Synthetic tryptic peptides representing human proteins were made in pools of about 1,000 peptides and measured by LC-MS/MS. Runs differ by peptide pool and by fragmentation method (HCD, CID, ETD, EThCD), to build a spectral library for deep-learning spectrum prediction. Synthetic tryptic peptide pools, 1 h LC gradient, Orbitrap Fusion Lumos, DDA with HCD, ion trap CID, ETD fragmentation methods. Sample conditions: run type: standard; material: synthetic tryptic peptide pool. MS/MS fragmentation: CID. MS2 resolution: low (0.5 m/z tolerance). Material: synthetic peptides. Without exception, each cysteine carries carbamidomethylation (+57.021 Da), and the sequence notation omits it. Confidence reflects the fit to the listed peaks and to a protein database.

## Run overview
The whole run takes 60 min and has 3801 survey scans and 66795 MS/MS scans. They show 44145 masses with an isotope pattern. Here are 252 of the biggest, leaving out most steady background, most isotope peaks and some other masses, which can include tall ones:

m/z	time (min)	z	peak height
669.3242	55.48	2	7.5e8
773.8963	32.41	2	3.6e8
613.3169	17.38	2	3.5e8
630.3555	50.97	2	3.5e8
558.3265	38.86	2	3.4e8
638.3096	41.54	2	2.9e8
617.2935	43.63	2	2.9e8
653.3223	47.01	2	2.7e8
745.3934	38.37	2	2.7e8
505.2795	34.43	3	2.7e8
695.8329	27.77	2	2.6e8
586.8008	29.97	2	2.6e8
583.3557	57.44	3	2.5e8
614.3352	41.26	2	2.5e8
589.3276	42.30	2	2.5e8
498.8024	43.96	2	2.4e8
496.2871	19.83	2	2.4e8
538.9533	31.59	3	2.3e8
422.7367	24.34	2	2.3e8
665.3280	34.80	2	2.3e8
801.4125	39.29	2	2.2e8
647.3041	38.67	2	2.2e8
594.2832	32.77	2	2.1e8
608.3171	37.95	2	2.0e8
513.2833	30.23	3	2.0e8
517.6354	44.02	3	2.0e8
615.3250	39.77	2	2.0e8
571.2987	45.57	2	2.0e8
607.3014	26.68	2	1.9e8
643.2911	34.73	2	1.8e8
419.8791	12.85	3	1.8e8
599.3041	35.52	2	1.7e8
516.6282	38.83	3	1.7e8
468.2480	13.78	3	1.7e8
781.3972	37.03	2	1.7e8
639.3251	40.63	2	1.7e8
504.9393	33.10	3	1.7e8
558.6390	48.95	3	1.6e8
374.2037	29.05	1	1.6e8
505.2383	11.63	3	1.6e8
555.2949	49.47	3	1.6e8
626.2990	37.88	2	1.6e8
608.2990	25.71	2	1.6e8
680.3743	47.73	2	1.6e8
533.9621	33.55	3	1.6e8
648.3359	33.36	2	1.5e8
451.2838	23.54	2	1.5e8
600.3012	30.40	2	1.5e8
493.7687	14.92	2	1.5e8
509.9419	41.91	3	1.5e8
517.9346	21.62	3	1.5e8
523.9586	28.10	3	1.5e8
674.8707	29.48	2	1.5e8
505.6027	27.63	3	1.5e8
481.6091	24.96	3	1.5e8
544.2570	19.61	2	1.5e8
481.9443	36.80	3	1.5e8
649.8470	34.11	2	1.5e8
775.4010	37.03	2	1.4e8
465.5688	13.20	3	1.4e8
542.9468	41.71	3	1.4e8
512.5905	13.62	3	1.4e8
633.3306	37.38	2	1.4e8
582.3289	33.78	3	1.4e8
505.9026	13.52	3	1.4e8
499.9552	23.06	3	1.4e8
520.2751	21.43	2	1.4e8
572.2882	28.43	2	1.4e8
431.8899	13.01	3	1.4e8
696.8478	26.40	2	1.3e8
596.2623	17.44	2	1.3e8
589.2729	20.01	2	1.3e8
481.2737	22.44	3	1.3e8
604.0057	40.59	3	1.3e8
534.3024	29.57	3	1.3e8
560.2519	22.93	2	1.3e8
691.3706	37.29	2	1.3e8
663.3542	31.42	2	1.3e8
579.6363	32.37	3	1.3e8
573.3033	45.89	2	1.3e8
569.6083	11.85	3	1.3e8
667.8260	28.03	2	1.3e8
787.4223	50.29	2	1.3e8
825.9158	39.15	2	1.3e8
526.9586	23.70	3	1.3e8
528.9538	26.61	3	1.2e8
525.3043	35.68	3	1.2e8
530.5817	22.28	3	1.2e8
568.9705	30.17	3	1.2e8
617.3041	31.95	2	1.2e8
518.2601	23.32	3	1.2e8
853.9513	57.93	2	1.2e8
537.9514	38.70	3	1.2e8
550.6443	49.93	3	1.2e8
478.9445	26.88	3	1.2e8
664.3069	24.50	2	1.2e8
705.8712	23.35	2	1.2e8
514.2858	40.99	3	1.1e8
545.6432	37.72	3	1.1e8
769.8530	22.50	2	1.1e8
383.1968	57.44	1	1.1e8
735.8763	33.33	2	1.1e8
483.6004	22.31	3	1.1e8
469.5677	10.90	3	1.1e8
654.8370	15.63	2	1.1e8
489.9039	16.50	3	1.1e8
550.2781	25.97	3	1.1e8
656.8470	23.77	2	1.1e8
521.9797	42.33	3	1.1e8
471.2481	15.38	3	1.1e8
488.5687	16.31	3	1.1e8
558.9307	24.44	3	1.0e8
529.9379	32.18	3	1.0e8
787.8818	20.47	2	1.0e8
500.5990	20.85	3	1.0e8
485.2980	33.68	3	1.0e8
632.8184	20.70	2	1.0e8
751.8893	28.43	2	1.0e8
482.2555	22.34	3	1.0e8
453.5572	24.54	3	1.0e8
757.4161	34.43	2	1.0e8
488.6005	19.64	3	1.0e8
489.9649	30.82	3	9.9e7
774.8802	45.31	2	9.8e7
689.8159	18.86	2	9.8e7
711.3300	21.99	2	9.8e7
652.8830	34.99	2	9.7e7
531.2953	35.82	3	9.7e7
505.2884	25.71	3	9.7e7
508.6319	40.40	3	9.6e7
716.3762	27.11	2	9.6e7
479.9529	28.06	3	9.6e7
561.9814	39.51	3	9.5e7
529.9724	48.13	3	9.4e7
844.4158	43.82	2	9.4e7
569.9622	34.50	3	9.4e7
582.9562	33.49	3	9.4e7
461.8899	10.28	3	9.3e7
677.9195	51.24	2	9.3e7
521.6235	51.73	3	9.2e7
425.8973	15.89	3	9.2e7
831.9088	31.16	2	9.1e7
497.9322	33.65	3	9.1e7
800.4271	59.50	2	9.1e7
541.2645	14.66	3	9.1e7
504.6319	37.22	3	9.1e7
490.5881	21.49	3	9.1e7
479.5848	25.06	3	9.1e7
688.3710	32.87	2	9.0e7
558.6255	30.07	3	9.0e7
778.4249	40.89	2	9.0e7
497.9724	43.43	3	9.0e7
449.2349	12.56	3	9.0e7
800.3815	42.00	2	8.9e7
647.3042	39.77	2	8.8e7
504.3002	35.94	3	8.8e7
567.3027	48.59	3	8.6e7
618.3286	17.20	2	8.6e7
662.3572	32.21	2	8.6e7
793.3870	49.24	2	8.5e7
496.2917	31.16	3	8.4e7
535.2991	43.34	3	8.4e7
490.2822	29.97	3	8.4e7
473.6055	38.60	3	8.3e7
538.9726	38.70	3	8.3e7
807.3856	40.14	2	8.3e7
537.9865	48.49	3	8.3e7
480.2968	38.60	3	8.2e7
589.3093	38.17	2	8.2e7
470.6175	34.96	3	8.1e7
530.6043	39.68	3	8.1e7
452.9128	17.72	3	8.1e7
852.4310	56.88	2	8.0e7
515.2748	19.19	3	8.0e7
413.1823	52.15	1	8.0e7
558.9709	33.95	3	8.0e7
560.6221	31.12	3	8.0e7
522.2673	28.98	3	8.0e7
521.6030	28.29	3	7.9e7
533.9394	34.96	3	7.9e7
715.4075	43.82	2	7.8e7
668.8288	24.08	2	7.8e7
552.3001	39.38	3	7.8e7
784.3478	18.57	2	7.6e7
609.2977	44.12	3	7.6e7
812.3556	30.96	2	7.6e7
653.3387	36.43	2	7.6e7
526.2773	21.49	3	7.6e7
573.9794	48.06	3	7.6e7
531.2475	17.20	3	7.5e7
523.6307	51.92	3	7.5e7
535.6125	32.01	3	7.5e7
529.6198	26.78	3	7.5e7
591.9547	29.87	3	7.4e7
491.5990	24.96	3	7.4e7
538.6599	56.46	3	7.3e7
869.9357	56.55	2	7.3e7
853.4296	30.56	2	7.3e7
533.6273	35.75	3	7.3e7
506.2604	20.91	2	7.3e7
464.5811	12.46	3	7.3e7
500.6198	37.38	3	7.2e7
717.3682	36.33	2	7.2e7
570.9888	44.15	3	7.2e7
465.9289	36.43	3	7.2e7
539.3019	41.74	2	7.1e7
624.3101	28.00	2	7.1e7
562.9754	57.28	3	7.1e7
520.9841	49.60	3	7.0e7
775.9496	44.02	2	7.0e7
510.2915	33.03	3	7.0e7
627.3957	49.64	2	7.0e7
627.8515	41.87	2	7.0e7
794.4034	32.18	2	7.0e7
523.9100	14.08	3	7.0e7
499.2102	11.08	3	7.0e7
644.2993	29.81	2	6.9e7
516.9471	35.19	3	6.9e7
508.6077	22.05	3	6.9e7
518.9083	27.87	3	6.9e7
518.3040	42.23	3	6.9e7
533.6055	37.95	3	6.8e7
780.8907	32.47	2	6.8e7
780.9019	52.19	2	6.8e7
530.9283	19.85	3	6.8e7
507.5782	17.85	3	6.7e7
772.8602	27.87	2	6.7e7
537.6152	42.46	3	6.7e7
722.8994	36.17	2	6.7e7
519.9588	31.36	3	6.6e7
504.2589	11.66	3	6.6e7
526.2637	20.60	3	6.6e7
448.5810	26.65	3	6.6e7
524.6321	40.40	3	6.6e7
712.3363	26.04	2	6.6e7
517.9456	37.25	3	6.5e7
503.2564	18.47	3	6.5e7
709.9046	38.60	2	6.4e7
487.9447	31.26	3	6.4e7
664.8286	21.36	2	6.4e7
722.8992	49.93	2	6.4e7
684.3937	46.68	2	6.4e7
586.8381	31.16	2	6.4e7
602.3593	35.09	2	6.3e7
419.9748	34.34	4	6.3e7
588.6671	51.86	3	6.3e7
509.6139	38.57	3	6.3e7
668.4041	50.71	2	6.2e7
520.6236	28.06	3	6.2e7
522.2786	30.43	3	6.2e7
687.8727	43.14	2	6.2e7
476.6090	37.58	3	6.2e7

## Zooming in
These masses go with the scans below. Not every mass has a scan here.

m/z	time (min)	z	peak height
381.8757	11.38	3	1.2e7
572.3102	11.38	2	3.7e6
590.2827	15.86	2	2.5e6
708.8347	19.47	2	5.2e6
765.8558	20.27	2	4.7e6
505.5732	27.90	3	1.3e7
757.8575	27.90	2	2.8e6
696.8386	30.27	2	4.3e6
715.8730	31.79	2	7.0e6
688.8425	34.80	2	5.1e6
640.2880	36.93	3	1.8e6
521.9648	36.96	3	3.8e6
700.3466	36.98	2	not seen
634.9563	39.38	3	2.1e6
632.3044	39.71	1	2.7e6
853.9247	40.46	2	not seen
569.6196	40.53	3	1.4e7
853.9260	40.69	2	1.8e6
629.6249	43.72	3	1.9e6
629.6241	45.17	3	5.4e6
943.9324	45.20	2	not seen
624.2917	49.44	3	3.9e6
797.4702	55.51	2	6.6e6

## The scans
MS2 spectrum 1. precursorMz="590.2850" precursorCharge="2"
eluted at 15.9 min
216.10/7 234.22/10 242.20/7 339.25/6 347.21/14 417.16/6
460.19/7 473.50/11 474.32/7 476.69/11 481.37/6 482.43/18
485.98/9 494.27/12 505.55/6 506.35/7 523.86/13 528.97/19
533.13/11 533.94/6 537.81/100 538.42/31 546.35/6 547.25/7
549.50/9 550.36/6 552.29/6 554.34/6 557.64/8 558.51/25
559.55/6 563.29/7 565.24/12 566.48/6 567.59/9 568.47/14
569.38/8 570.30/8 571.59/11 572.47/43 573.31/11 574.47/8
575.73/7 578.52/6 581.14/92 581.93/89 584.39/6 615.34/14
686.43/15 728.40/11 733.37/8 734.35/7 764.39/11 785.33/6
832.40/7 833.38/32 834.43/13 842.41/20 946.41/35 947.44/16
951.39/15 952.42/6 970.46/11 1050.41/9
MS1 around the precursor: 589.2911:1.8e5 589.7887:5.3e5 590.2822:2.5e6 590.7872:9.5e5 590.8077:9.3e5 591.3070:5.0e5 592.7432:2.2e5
Putative peptide: VEKEEAM(+15.99)IQS, 0.99
Peak assignments: y2 at 234.22 | y3 at 347.21 | y4 at 494.27 | y5 at 565.24 | y8 at 951.39 | b5 at 615.34 | b6 at 686.43 | b7 at 833.38 | b8 at 946.41 | b9++ at 537.81 | y2-H2O at 216.10 | y5-H2O at 547.25 | b3-H2O at 339.25 | precursor-H2O++ at 581.14 | b7 iso1 at 834.43 | b8 iso1 at 947.44 | y8 iso1 at 952.42

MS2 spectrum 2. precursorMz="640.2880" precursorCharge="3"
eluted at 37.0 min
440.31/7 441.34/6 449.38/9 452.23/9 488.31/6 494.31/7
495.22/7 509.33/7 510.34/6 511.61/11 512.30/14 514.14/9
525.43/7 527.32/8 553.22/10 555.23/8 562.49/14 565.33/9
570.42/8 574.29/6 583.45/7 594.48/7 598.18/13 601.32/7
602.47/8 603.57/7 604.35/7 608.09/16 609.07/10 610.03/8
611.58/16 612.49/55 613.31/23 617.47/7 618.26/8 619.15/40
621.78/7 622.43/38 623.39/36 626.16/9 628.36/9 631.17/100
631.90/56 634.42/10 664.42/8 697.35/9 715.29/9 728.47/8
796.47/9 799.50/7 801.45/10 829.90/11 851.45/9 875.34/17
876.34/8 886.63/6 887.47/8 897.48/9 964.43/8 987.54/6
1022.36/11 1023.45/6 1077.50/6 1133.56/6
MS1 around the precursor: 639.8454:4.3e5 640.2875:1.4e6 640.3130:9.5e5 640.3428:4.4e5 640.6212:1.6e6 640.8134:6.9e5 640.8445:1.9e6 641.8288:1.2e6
Putative peptide: MLM(+31.99)KFLTFCM(+15.99)EYEK, 0.20; or M(+31.99)LMKFLTFCM(+15.99)EYEK, 0.10; or something unlisted, 0.70
Peak assignments for the first candidate: y5 at 715.29 | y6 at 875.34 | y7 at 1022.36 | y7++ at 511.61 | y8++ at 562.49 | y9++ at 619.15 | b6 at 796.47 | b7 at 897.48 | b7++ at 449.38 | y5-H2O at 697.35 | precursor-H2O+++ at 634.42 | y6 iso1 at 876.34 | y7 iso1 at 1023.45

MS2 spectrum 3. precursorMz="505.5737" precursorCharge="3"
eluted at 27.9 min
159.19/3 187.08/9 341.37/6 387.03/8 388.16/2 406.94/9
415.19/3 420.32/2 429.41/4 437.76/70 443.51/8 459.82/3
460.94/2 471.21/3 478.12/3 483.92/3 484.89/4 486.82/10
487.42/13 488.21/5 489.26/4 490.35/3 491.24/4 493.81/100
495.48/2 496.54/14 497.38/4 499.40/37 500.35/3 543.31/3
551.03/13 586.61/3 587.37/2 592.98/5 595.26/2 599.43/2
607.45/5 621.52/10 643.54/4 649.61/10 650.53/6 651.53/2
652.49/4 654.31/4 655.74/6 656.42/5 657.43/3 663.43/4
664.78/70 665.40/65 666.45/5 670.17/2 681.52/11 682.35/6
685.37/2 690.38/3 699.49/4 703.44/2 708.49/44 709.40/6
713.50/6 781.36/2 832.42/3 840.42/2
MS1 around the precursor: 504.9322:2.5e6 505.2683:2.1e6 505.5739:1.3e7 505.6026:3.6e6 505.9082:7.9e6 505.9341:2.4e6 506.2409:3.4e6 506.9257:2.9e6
Putative peptide: VSSGWGEMPNVHSK, 0.99
Peak assignments: y6 at 681.52 | y7++ at 406.94 | y11++ at 621.52 | y12++ at 664.78 | y12+++ at 443.51 | y13++ at 708.49 | b2 at 187.08 | b7 at 703.44 | y6 iso1 at 682.35

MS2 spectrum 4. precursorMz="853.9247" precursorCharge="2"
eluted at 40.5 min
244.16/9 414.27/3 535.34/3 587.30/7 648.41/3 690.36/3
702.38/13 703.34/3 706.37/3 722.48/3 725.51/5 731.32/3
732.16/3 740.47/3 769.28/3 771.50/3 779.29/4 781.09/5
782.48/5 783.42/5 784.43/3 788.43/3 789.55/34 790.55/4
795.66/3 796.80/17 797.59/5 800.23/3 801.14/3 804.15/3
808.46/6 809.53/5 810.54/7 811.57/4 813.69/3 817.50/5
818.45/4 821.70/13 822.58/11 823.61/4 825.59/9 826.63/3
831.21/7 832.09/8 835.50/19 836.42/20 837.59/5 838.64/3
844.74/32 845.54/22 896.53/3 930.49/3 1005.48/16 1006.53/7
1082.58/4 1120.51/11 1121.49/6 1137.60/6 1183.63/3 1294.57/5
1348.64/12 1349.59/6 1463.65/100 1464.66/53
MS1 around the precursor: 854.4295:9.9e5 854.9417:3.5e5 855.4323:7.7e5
Putative peptide: IFCIRISDDIDDPK, 0.99
Peak assignments: y2 at 244.16 | y5 at 587.30 | y6 at 702.38 | b5 at 690.36 | b8 at 1005.48 | b9 at 1120.51 | b11 at 1348.64 | b12 at 1463.65 | y7-NH3 at 800.23 | precursor-H2O++ at 844.74 | y6 iso1 at 703.34 | b8 iso1 at 1006.53 | b9 iso1 at 1121.49 | b11 iso1 at 1349.59 | b12 iso1 at 1464.66

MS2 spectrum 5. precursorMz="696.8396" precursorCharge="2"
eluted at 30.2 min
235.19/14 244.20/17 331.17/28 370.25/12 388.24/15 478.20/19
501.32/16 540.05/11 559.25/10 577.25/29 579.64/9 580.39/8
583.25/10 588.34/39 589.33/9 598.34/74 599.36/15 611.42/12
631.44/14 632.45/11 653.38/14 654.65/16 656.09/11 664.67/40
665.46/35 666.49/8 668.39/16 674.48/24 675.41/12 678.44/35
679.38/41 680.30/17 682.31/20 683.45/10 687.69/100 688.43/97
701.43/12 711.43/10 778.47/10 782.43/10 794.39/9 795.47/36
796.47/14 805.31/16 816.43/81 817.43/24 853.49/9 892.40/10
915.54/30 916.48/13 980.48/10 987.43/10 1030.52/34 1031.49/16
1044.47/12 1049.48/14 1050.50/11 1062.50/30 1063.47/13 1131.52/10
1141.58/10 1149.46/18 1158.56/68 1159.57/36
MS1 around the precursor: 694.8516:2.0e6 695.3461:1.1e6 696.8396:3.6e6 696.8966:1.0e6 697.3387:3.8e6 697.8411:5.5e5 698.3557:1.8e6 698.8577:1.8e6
Putative peptide: SM(+15.99)QDVDLSLGSPK, 0.99
Peak assignments: y2 at 244.20 | y3 at 331.17 | y4 at 388.24 | y5 at 501.32 | y6 at 588.34 | y7 at 701.43 | y8 at 816.43 | y9 at 915.54 | y10 at 1030.52 | y11 at 1158.56 | y12++ at 653.38 | b2 at 235.19 | b4 at 478.20 | b5 at 577.25 | b7 at 805.31 | b8 at 892.40 | b10 at 1062.50 | b11 at 1149.46 | y4-H2O at 370.25 | y11-NH3 at 1141.58 | b5-H2O at 559.25 | b9-H2O at 987.43 | b10-H2O at 1044.47 | b11-H2O at 1131.52 | precursor-H2O++ at 687.69 | y6 iso1 at 589.33 | y8 iso1 at 817.43 | y9 iso1 at 916.48 | y10 iso1 at 1031.49 | b10 iso1 at 1063.47 | y11 iso1 at 1159.57

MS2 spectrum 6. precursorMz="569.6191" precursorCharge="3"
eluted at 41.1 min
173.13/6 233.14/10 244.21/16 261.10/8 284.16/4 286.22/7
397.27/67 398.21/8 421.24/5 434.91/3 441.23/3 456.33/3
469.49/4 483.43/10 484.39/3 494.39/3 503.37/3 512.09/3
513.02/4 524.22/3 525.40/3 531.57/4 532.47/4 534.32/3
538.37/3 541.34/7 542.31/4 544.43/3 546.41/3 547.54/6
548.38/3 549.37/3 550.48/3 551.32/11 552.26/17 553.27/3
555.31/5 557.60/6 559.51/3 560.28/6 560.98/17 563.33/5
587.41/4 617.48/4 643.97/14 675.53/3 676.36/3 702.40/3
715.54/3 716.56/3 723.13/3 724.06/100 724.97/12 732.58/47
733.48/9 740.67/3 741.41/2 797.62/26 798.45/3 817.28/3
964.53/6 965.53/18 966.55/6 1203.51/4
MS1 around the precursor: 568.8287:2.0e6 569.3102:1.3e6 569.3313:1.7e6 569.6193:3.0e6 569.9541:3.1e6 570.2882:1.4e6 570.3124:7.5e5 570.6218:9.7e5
Putative peptide: IFCIRISDDIDDPK, 0.99
Peak assignments: y2 at 244.21 | y6 at 702.40 | y7 at 817.28 | y11++ at 643.97 | y12++ at 724.06 | y13++ at 797.62 | b2 at 261.10 | b3 at 421.24 | b4 at 534.32 | b8++ at 503.37 | b9++ at 560.98 | b10++ at 617.48 | b12++ at 732.58 | a2 at 233.14 | b9-NH3++ or b9-H2O++ at 552.26

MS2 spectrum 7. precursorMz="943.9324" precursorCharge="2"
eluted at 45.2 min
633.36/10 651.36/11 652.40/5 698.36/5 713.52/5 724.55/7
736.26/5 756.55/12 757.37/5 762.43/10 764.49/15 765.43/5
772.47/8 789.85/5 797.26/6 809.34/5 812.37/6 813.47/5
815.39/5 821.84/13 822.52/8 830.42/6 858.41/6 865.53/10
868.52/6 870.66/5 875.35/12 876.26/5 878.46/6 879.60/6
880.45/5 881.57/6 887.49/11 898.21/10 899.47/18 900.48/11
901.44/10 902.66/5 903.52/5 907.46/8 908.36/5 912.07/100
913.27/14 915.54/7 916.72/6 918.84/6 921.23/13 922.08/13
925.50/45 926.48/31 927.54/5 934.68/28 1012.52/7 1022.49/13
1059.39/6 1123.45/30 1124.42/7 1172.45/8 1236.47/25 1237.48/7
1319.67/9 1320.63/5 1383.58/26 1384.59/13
Putative peptide: MLMKFLTFCM(+15.99)EYEK, 0.99
Peak assignments: y6 at 875.35 | y7 at 1022.49 | y8 at 1123.45 | y9 at 1236.47 | y10 at 1383.58 | y11++ at 756.55 | y12++ at 821.84 | y13++ at 878.46 | b5 at 651.36 | b6 at 764.49 | b7 at 865.53 | b8 at 1012.52 | b9 at 1172.45 | b10 at 1319.67 | y5-NH3 at 698.36 | y6-NH3 at 858.41 | b5-H2O at 633.36 | b5 iso1 at 652.40 | b6 iso1 at 765.43 | y6 iso1 at 876.26 | y8 iso1 at 1124.42 | y9 iso1 at 1237.48 | b10 iso1 at 1320.63 | y10 iso1 at 1384.59

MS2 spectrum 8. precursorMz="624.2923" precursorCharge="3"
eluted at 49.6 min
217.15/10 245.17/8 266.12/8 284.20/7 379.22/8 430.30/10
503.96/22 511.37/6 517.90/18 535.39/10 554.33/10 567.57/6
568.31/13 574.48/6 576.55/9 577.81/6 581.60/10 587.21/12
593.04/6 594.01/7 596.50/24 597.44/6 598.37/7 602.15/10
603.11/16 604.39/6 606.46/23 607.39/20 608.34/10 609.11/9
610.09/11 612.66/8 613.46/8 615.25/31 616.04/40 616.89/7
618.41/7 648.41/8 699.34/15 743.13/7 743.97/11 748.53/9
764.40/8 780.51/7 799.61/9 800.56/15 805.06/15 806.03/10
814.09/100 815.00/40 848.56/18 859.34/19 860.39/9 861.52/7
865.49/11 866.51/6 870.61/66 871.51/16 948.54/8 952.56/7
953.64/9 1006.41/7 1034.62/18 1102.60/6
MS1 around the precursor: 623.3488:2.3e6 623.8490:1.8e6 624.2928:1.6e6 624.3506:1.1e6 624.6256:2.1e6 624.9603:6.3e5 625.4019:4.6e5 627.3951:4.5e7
Against scan 7, this peptide measures about 16.00 Da lighter. Shared peaks include that scan's b6 and b7. Shifted by that mass, divided by the ion's charge: that scan's y6 to 859.34, y7 to 1006.41, y11++ to 748.53, y12++ to 814.09, y13++ to 870.61.
Putative peptide: MLMKFLTFCMEYEK, 0.99
Peak assignments: y4 at 568.31 | y5 at 699.34 | y6 at 859.34 | y6++ at 430.30 | y7 at 1006.41 | y7++ at 503.96 | y8++ at 554.33 | y11++ at 748.53 | y12++ at 814.09 | y13++ at 870.61 | b2 at 245.17 | b6 at 764.40 | b7 at 865.49 | b9++ at 587.21 | y12-H2O++ at 805.06 | b9-H2O++ at 577.81 | a2 at 217.15 | y6 iso1 at 860.39 | b7 iso1 at 866.51

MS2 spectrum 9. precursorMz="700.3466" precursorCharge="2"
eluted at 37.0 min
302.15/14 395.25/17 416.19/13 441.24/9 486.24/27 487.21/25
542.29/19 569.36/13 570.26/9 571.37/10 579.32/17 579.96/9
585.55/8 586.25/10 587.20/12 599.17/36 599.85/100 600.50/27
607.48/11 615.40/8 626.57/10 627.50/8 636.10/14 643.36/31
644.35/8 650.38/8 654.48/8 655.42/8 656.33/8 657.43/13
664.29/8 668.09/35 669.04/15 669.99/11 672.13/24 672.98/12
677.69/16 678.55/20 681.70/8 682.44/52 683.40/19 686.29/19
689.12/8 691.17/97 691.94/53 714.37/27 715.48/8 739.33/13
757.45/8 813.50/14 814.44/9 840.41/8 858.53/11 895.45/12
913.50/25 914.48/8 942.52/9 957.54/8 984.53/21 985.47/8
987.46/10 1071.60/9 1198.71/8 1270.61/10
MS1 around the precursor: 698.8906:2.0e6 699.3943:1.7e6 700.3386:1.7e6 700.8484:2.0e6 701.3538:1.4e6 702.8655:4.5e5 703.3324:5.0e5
Putative peptide: SVAAEEVATFYGR, 0.99
Peak assignments: y3 at 395.25 | y4 at 542.29 | y5 at 643.36 | y6 at 714.37 | y7 at 813.50 | y8 at 942.52 | y9 at 1071.60 | y11++ at 607.48 | b6 at 587.20 | b7 at 686.29 | b8 at 757.45 | b9 at 858.53 | b6-H2O at 569.36 | b8-H2O at 739.33 | b9-H2O at 840.41 | b10-H2O at 987.46 | precursor-H2O++ at 691.17 | y5 iso1 at 644.35 | y6 iso1 at 715.48 | y7 iso1 at 814.44

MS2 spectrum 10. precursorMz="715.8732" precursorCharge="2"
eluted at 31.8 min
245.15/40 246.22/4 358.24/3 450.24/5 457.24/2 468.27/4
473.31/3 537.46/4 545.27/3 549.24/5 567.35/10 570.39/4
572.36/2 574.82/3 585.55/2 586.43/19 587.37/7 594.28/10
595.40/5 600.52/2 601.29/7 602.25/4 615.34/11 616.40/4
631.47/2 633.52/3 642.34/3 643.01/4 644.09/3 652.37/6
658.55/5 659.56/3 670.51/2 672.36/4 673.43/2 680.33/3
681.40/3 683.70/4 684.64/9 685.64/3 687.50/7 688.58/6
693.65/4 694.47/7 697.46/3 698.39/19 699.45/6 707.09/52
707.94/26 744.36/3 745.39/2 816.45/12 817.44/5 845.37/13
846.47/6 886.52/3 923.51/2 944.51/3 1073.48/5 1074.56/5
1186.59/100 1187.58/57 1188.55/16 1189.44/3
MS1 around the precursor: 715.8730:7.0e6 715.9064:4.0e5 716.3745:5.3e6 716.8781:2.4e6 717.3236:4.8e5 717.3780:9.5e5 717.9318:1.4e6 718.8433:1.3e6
Putative peptide: GSSKLITEQELPE, 0.99
Peak assignments: y2 at 245.15 | y3 at 358.24 | y5 at 615.34 | y6 at 744.36 | y7 at 845.37 | b5 at 473.31 | b6 at 586.43 | b8 at 816.45 | b9 at 944.51 | b10 at 1073.48 | b11 at 1186.59 | precursor-H2O++ at 707.09 | b6 iso1 at 587.37 | y5 iso1 at 616.40 | b8 iso1 at 817.44 | y7 iso1 at 846.47 | b11 iso1 at 1187.58

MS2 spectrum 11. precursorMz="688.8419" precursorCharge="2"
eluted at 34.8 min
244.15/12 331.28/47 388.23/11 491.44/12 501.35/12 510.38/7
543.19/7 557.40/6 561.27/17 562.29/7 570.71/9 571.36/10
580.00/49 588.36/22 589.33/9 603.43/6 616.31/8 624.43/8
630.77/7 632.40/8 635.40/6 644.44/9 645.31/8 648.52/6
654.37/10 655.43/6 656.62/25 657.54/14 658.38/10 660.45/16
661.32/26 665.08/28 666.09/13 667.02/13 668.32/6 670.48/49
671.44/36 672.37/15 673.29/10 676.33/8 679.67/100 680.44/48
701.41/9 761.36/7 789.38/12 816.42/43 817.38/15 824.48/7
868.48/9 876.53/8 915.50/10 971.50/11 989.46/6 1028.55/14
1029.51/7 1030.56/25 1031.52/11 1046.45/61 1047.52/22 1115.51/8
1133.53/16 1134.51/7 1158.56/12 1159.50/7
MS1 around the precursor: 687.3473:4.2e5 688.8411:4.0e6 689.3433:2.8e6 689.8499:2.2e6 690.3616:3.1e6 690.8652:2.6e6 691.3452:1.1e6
Against scan 5, this peptide measures about 16.00 Da lighter. Recurring here: that scan's y4, y5, y6, y7, y8, y9, y10 and y11. Moved by the same mass: scan 5's b5 to 561.27, b7 to 789.38, b8 to 876.53, b10 to 1046.45, b11 to 1133.53.
Putative peptide: SMQDVDLSLGSPK, 0.99
Peak assignments: y2 at 244.15 | y3 at 331.28 | y4 at 388.23 | y5 at 501.35 | y6 at 588.36 | y7 at 701.41 | y8 at 816.42 | y9 at 915.50 | y10 at 1030.56 | y11 at 1158.56 | y11++ at 580.00 | b5 at 561.27 | b6 at 676.33 | b7 at 789.38 | b8 at 876.53 | b9 at 989.46 | b10 at 1046.45 | b11 at 1133.53 | b5-H2O at 543.19 | b9-H2O at 971.50 | b10-H2O at 1028.55 | b11-H2O at 1115.51 | a7 at 761.36 | precursor-H2O++ at 679.67 | b5 iso1 at 562.29 | y6 iso1 at 589.33 | y8 iso1 at 817.38 | y10 iso1 at 1031.52 | b10 iso1 at 1047.52 | b11 iso1 at 1134.51 | y11 iso1 at 1159.50

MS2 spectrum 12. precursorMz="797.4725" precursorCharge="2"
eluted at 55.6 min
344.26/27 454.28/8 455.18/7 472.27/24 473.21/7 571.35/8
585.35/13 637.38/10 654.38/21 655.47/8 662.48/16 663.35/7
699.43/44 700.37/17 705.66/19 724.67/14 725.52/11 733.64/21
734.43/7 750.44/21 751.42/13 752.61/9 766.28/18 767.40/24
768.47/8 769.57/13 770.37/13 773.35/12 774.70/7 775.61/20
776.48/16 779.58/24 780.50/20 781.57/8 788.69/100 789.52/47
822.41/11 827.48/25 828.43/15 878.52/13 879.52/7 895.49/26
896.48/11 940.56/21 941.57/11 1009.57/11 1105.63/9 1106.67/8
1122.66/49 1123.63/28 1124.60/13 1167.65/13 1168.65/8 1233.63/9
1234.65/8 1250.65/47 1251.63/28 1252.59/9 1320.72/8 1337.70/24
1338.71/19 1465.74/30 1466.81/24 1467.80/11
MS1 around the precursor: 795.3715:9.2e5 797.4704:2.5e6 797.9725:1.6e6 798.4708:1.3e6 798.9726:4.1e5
Putative peptide: QKSIQIELLKHEK, 0.70; or QKSQIIELLKHEK, 0.30
Peak assignments for the first candidate: y5 at 654.38 | y6 at 767.40 | y8 at 1009.57 | y10 at 1250.65 | y11 at 1337.70 | y12 at 1465.74 | y12++ at 733.64 | b3 at 344.26 | b5 at 585.35 | b7 at 827.48 | b8 at 940.56 | y5-NH3 at 637.38 | y6-NH3 at 750.44 | y7-H2O at 878.52 | y10-NH3 at 1233.63 | y11-NH3 at 1320.72 | precursor-H2O++ at 788.69 | y5 iso1 at 655.47 | y6-NH3 iso1 at 751.42 | y6 iso1 at 768.47 | b7 iso1 at 828.43 | b8 iso1 at 941.57 | y10-NH3 iso1 at 1234.65 | y10 iso1 at 1251.63 | y11 iso1 at 1338.71 | y12 iso1 at 1466.81

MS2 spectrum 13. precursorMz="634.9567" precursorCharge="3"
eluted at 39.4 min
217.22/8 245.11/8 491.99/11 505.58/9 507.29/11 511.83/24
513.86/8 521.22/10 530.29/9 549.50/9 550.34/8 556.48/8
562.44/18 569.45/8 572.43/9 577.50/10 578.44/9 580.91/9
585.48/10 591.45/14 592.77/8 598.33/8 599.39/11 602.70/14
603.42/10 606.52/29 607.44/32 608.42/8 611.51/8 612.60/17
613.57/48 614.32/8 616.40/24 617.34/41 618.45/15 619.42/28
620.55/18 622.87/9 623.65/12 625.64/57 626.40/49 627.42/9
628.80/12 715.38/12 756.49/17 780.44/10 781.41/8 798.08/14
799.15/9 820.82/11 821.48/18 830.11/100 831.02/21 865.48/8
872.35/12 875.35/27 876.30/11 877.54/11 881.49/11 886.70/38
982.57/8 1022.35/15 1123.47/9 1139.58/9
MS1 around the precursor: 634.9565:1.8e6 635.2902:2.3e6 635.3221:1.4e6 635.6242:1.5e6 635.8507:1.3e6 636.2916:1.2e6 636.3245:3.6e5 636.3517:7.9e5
Against scan 7, this peptide measures about 16.00 Da heavier. The peaks in common include that scan's y6, y7, y8 and y11++. Shifted by that mass, divided by the ion's charge: that scan's b6 to 780.44, b7 to 881.49, y12++ to 830.11, y13++ to 886.70.
Putative peptide: MLM(+15.99)KFLTFCM(+15.99)EYEK, 0.95
Peak assignments: y5 at 715.38 | y6 at 875.35 | y7 at 1022.35 | y7++ at 511.83 | y8 at 1123.47 | y8++ at 562.44 | y11++ at 756.49 | y12++ at 830.11 | y13++ at 886.70 | y13+++ at 591.45 | b2 at 245.11 | b6 at 780.44 | b7 at 881.49 | a2 at 217.22 | y6 iso1 at 876.30

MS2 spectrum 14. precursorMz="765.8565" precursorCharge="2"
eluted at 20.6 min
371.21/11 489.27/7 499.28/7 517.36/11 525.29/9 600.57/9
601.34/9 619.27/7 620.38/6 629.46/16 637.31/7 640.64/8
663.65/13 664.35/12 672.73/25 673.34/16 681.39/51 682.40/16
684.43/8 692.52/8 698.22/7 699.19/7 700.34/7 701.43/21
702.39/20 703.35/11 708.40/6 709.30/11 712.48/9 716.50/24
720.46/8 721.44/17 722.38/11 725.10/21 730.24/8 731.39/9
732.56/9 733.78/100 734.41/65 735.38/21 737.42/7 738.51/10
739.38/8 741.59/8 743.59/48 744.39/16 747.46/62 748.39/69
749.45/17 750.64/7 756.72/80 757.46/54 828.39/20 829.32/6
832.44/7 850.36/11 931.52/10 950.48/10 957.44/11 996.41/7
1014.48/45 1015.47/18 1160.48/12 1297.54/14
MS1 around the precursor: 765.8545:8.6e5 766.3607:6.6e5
Against scan 3, this peptide measures about 16.00 Da heavier. Recurring here: scan 3's y6. Moved by the same mass, divided by the ion's charge: that scan's y11++ to 629.46, y12++ to 672.73, y13++ to 716.50.
Putative peptide: VSSGWGEM(+15.99)PNVHSK, 0.99
Peak assignments: y3 at 371.21 | y6 at 681.39 | y7 at 828.39 | y8 at 957.44 | y9 at 1014.48 | y11++ at 629.46 | y12++ at 672.73 | y13++ at 716.50 | b5 at 517.36 | b8 at 850.36 | b11 at 1160.48 | b12 at 1297.54 | y9-H2O at 996.41 | b5-H2O at 499.28 | b8-H2O at 832.44 | a5 at 489.27 | precursor-H2O++ at 756.72 | y6 iso1 at 682.40 | y7 iso1 at 829.32 | y9 iso1 at 1015.47

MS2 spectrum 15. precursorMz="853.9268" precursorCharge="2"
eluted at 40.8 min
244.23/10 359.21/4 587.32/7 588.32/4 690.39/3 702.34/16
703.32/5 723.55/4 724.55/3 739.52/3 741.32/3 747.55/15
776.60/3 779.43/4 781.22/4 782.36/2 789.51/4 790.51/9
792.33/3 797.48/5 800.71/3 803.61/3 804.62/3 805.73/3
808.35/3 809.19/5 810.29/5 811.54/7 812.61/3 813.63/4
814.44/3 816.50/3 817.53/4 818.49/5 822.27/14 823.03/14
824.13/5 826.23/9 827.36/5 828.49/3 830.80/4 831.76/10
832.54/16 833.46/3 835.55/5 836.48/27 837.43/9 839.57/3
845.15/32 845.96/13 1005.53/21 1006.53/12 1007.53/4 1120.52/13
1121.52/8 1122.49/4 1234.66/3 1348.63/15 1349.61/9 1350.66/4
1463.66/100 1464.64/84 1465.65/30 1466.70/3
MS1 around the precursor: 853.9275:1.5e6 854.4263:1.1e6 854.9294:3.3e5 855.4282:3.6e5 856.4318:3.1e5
The same neutral mass as scan 6, in a different charge state and at about the same time. Recurring here: scan 6's y2, y6 and y13++.
Putative peptide: IFCIRISDDIDDPK, 0.99
Peak assignments: y2 at 244.23 | y3 at 359.21 | y5 at 587.32 | y6 at 702.34 | y13++ at 797.48 | b5 at 690.39 | b6 at 803.61 | b8 at 1005.53 | b9 at 1120.52 | b11 at 1348.63 | b12 at 1463.66 | precursor-H2O++ at 845.15 | y5 iso1 at 588.32 | y6 iso1 at 703.32 | b8 iso1 at 1006.53 | b9 iso1 at 1121.52 | b11 iso1 at 1349.61 | b12 iso1 at 1464.64

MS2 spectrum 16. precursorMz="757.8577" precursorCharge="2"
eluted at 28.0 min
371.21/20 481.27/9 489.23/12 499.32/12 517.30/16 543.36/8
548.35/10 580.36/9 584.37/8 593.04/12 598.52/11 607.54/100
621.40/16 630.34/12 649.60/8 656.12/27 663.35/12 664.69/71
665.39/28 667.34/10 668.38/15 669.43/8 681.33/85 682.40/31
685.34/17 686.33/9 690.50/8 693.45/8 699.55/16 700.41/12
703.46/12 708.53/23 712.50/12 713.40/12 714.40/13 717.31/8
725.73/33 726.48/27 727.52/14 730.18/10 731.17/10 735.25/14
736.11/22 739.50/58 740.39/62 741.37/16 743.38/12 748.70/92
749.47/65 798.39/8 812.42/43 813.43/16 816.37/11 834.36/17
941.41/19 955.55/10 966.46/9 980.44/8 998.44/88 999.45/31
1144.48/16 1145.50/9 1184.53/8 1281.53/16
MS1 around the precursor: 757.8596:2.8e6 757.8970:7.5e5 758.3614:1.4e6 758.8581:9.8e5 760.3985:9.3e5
Same neutral mass as scan 3, in a different charge state and at about the same time. Recurring here: scan 3's y6, y11++, y12++ and y13++.
Putative peptide: VSSGWGEMPNVHSK, 0.99
Peak assignments: y3 at 371.21 | y5 at 584.37 | y6 at 681.33 | y7 at 812.42 | y8 at 941.41 | y9 at 998.44 | y10 at 1184.53 | y11++ at 621.40 | y12++ at 664.69 | y13++ at 708.53 | b5 at 517.30 | b8 at 834.36 | b11 at 1144.48 | b12 at 1281.53 | y6-H2O at 663.35 | y9-H2O at 980.44 | b8-H2O at 816.37 | a5 at 489.23 | precursor-H2O++ at 748.70 | y6 iso1 at 682.40 | y7 iso1 at 813.43 | y9 iso1 at 999.45 | b11 iso1 at 1145.50

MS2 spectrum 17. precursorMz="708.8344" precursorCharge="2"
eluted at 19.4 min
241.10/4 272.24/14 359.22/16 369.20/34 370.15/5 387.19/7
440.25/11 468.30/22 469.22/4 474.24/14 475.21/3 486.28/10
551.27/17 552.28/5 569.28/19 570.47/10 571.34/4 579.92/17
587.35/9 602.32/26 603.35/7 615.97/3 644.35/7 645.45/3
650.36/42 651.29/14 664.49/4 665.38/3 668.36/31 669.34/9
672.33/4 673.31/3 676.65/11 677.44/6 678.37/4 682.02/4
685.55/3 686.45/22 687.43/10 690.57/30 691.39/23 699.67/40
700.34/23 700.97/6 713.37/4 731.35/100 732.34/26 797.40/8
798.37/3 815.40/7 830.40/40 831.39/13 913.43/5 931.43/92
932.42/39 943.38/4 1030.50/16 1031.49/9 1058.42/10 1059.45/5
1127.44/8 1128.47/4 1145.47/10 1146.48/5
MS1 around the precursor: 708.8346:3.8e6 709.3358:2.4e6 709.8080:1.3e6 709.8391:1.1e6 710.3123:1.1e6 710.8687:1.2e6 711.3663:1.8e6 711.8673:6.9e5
Putative peptide: EEQVTVEQDSPR, 0.99
Peak assignments: y2 at 272.24 | y3 at 359.22 | y4 at 474.24 | y5 at 602.32 | y6 at 731.35 | y7 at 830.40 | y8 at 931.43 | y9 at 1030.50 | y10++ at 579.92 | y11++ at 644.35 | b3 at 387.19 | b4 at 486.28 | b5 at 587.35 | b6 at 686.45 | b7 at 815.40 | b8 at 943.38 | b9 at 1058.42 | b10 at 1145.47 | y6-H2O at 713.37 | y8-H2O at 913.43 | b2-H2O at 241.10 | b3-H2O at 369.20 | b4-H2O at 468.30 | b5-H2O at 569.28 | b6-H2O at 668.36 | b7-H2O at 797.40 | b10-H2O at 1127.44 | precursor-H2O++ at 699.67 | y4 iso1 at 475.21 | y5 iso1 at 603.35 | b6 iso1 at 687.43 | y6 iso1 at 732.34 | y7 iso1 at 831.39 | y8 iso1 at 932.42 | y9 iso1 at 1031.49 | b9 iso1 at 1059.45 | b10 iso1 at 1146.48

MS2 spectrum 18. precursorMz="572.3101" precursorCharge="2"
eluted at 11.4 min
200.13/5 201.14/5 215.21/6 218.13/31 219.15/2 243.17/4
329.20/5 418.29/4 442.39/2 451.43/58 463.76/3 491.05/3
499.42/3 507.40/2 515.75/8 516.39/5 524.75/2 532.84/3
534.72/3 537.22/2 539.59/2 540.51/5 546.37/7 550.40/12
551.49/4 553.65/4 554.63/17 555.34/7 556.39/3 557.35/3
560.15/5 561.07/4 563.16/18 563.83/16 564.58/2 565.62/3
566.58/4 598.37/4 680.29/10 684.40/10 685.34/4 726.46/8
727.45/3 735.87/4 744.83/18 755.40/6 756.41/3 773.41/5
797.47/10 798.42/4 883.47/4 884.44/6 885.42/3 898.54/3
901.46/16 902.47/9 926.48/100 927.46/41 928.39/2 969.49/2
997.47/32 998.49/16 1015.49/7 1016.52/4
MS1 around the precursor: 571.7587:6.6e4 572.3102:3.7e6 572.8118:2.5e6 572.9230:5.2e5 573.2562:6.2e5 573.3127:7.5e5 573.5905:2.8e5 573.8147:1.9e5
Putative peptide: LEGAARGAAEAK, 0.99
Peak assignments: y2 at 218.13 | y4 at 418.29 | y6 at 546.37 | y8 at 773.41 | y10 at 901.46 | y10++ at 451.43 | y11++ at 515.75 | b2 at 243.17 | b6 at 598.37 | b8 at 726.46 | b9 at 797.47 | b10 at 926.48 | b11 at 997.47 | y2-H2O at 200.13 | y2-NH3 at 201.14 | y3-H2O at 329.20 | y7-H2O at 684.40 | y8-H2O at 755.40 | y10-H2O at 883.47 | y10-NH3 at 884.44 | a2 at 215.21 | a11 at 969.49 | precursor-H2O++ at 563.16 | b8 iso1 at 727.45 | b9 iso1 at 798.42 | y10-NH3 iso1 at 885.42 | y10 iso1 at 902.47 | b10 iso1 at 927.46 | b11 iso1 at 998.49

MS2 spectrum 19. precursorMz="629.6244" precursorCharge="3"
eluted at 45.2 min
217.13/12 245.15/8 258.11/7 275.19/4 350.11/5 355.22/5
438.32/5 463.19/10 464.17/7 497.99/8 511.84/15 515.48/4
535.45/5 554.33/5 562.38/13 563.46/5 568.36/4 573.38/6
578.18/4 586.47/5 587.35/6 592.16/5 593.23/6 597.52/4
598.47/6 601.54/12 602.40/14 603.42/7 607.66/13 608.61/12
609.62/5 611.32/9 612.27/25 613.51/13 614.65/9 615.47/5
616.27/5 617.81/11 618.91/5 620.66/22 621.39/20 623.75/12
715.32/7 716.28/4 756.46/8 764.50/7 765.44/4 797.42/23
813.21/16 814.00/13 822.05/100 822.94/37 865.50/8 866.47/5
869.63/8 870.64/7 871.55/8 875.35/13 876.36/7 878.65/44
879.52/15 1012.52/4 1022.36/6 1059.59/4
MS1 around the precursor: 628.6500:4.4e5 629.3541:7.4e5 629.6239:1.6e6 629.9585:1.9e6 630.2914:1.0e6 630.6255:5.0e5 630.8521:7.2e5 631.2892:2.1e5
Same neutral mass as scan 7, in a different charge state and at about the same time. Shared peaks include that scan's b6, b7, b8, y6, y7, y11++, y12++ and y13++.
Putative peptide: MLMKFLTFCM(+15.99)EYEK, 0.99
Peak assignments: y4 at 568.36 | y5 at 715.32 | y6 at 875.35 | y7 at 1022.36 | y7++ at 511.84 | y8++ at 562.38 | y11++ at 756.46 | y12++ at 822.05 | y13++ at 878.65 | b2 at 245.15 | b6 at 764.50 | b7 at 865.50 | b8 at 1012.52 | y2-H2O at 258.11 | b8-H2O++ at 497.99 | b12-H2O++ at 797.42 | a2 at 217.13 | precursor-H2O+++ at 623.75 | y5 iso1 at 716.28 | b6 iso1 at 765.44 | b7 iso1 at 866.47 | y6 iso1 at 876.36

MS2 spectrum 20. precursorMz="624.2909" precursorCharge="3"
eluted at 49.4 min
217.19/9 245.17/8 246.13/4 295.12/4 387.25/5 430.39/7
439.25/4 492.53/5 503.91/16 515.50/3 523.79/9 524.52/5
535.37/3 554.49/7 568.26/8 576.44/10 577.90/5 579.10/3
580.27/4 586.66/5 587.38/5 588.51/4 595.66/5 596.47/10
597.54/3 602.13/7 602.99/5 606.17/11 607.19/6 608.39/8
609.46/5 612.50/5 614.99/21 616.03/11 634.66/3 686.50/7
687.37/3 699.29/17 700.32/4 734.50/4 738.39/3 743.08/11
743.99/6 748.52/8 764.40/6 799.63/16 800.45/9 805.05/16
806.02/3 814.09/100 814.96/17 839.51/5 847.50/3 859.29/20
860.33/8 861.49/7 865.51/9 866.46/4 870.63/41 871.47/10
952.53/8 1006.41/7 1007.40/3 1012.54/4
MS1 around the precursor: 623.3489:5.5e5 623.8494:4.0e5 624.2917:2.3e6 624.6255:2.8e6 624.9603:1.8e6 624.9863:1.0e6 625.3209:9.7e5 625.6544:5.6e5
The same precursor as scan 8 and at about the same time. Recurring here: scan 8's y4, y5, y6, y7, y7++, y11++, y12++ and y13++.
Putative peptide: MLMKFLTFCMEYEK, 0.99
Peak assignments: y3 at 439.25 | y4 at 568.26 | y5 at 699.29 | y6 at 859.29 | y7 at 1006.41 | y7++ at 503.91 | y11++ at 748.52 | y12++ at 814.09 | y13++ at 870.63 | b2 at 245.17 | b6 at 764.40 | b7 at 865.51 | b8 at 1012.54 | y12-H2O++ at 805.05 | a2 at 217.19 | y5 iso1 at 700.32 | y6 iso1 at 860.33 | b7 iso1 at 866.46 | y7 iso1 at 1007.40

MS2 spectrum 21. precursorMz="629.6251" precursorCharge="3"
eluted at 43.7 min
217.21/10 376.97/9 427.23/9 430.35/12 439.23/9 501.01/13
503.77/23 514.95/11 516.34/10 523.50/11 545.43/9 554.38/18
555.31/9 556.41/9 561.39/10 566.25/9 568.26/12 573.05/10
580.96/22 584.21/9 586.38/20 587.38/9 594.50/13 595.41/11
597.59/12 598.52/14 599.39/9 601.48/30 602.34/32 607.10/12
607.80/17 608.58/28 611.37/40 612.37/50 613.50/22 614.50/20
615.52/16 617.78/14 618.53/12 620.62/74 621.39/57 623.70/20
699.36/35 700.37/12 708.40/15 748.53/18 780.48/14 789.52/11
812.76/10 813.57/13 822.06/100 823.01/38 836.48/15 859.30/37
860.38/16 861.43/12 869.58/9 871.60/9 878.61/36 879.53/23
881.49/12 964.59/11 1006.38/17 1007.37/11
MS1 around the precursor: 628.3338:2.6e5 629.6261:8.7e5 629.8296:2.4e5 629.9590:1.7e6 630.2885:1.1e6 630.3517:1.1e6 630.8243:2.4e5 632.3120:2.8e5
The same precursor as scan 19, but 2 min earlier. A modification may sit on another residue here, which would move the fragments between the two sites. Shared peaks include that scan's y4, y12++ and y13++.
Putative peptide: MLM(+15.99)KFLTFCMEYEK, 0.95; or M(+15.99)LMKFLTFCMEYEK, 0.05
Peak assignments for the first candidate: y3 at 439.23 | y4 at 568.26 | y5 at 699.36 | y6 at 859.30 | y6++ at 430.35 | y7 at 1006.38 | y7++ at 503.77 | y8++ at 554.38 | y11++ at 748.53 | y12++ at 822.06 | y13++ at 878.61 | b6 at 780.48 | b7 at 881.49 | b8++ at 514.95 | a2 at 217.21 | y5 iso1 at 700.37 | y6 iso1 at 860.38 | y7 iso1 at 1007.37

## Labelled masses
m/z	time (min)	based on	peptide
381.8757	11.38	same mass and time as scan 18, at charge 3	LEGAARGAAEAK
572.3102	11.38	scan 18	LEGAARGAAEAK
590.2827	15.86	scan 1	VEKEEAM(+15.99)IQS
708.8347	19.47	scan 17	EEQVTVEQDSPR
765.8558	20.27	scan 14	VSSGWGEM(+15.99)PNVHSK
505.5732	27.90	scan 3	VSSGWGEMPNVHSK
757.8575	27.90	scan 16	VSSGWGEMPNVHSK
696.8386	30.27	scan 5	SM(+15.99)QDVDLSLGSPK
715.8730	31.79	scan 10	GSSKLITEQELPE
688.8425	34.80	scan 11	SMQDVDLSLGSPK
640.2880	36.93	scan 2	MLM(+31.99)KFLTFCM(+15.99)EYEK (only a guess)
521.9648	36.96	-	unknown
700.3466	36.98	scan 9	SVAAEEVATFYGR
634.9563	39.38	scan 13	MLM(+15.99)KFLTFCM(+15.99)EYEK
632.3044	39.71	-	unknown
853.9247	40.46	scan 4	IFCIRISDDIDDPK
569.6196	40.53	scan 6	IFCIRISDDIDDPK
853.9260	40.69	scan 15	IFCIRISDDIDDPK
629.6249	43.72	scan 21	MLM(+15.99)KFLTFCMEYEK (site uncertain)
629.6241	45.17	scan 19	MLMKFLTFCM(+15.99)EYEK
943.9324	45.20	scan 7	MLMKFLTFCM(+15.99)EYEK
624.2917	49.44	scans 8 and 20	MLMKFLTFCMEYEK
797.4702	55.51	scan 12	QKSIQIELLKHEK (uncertain)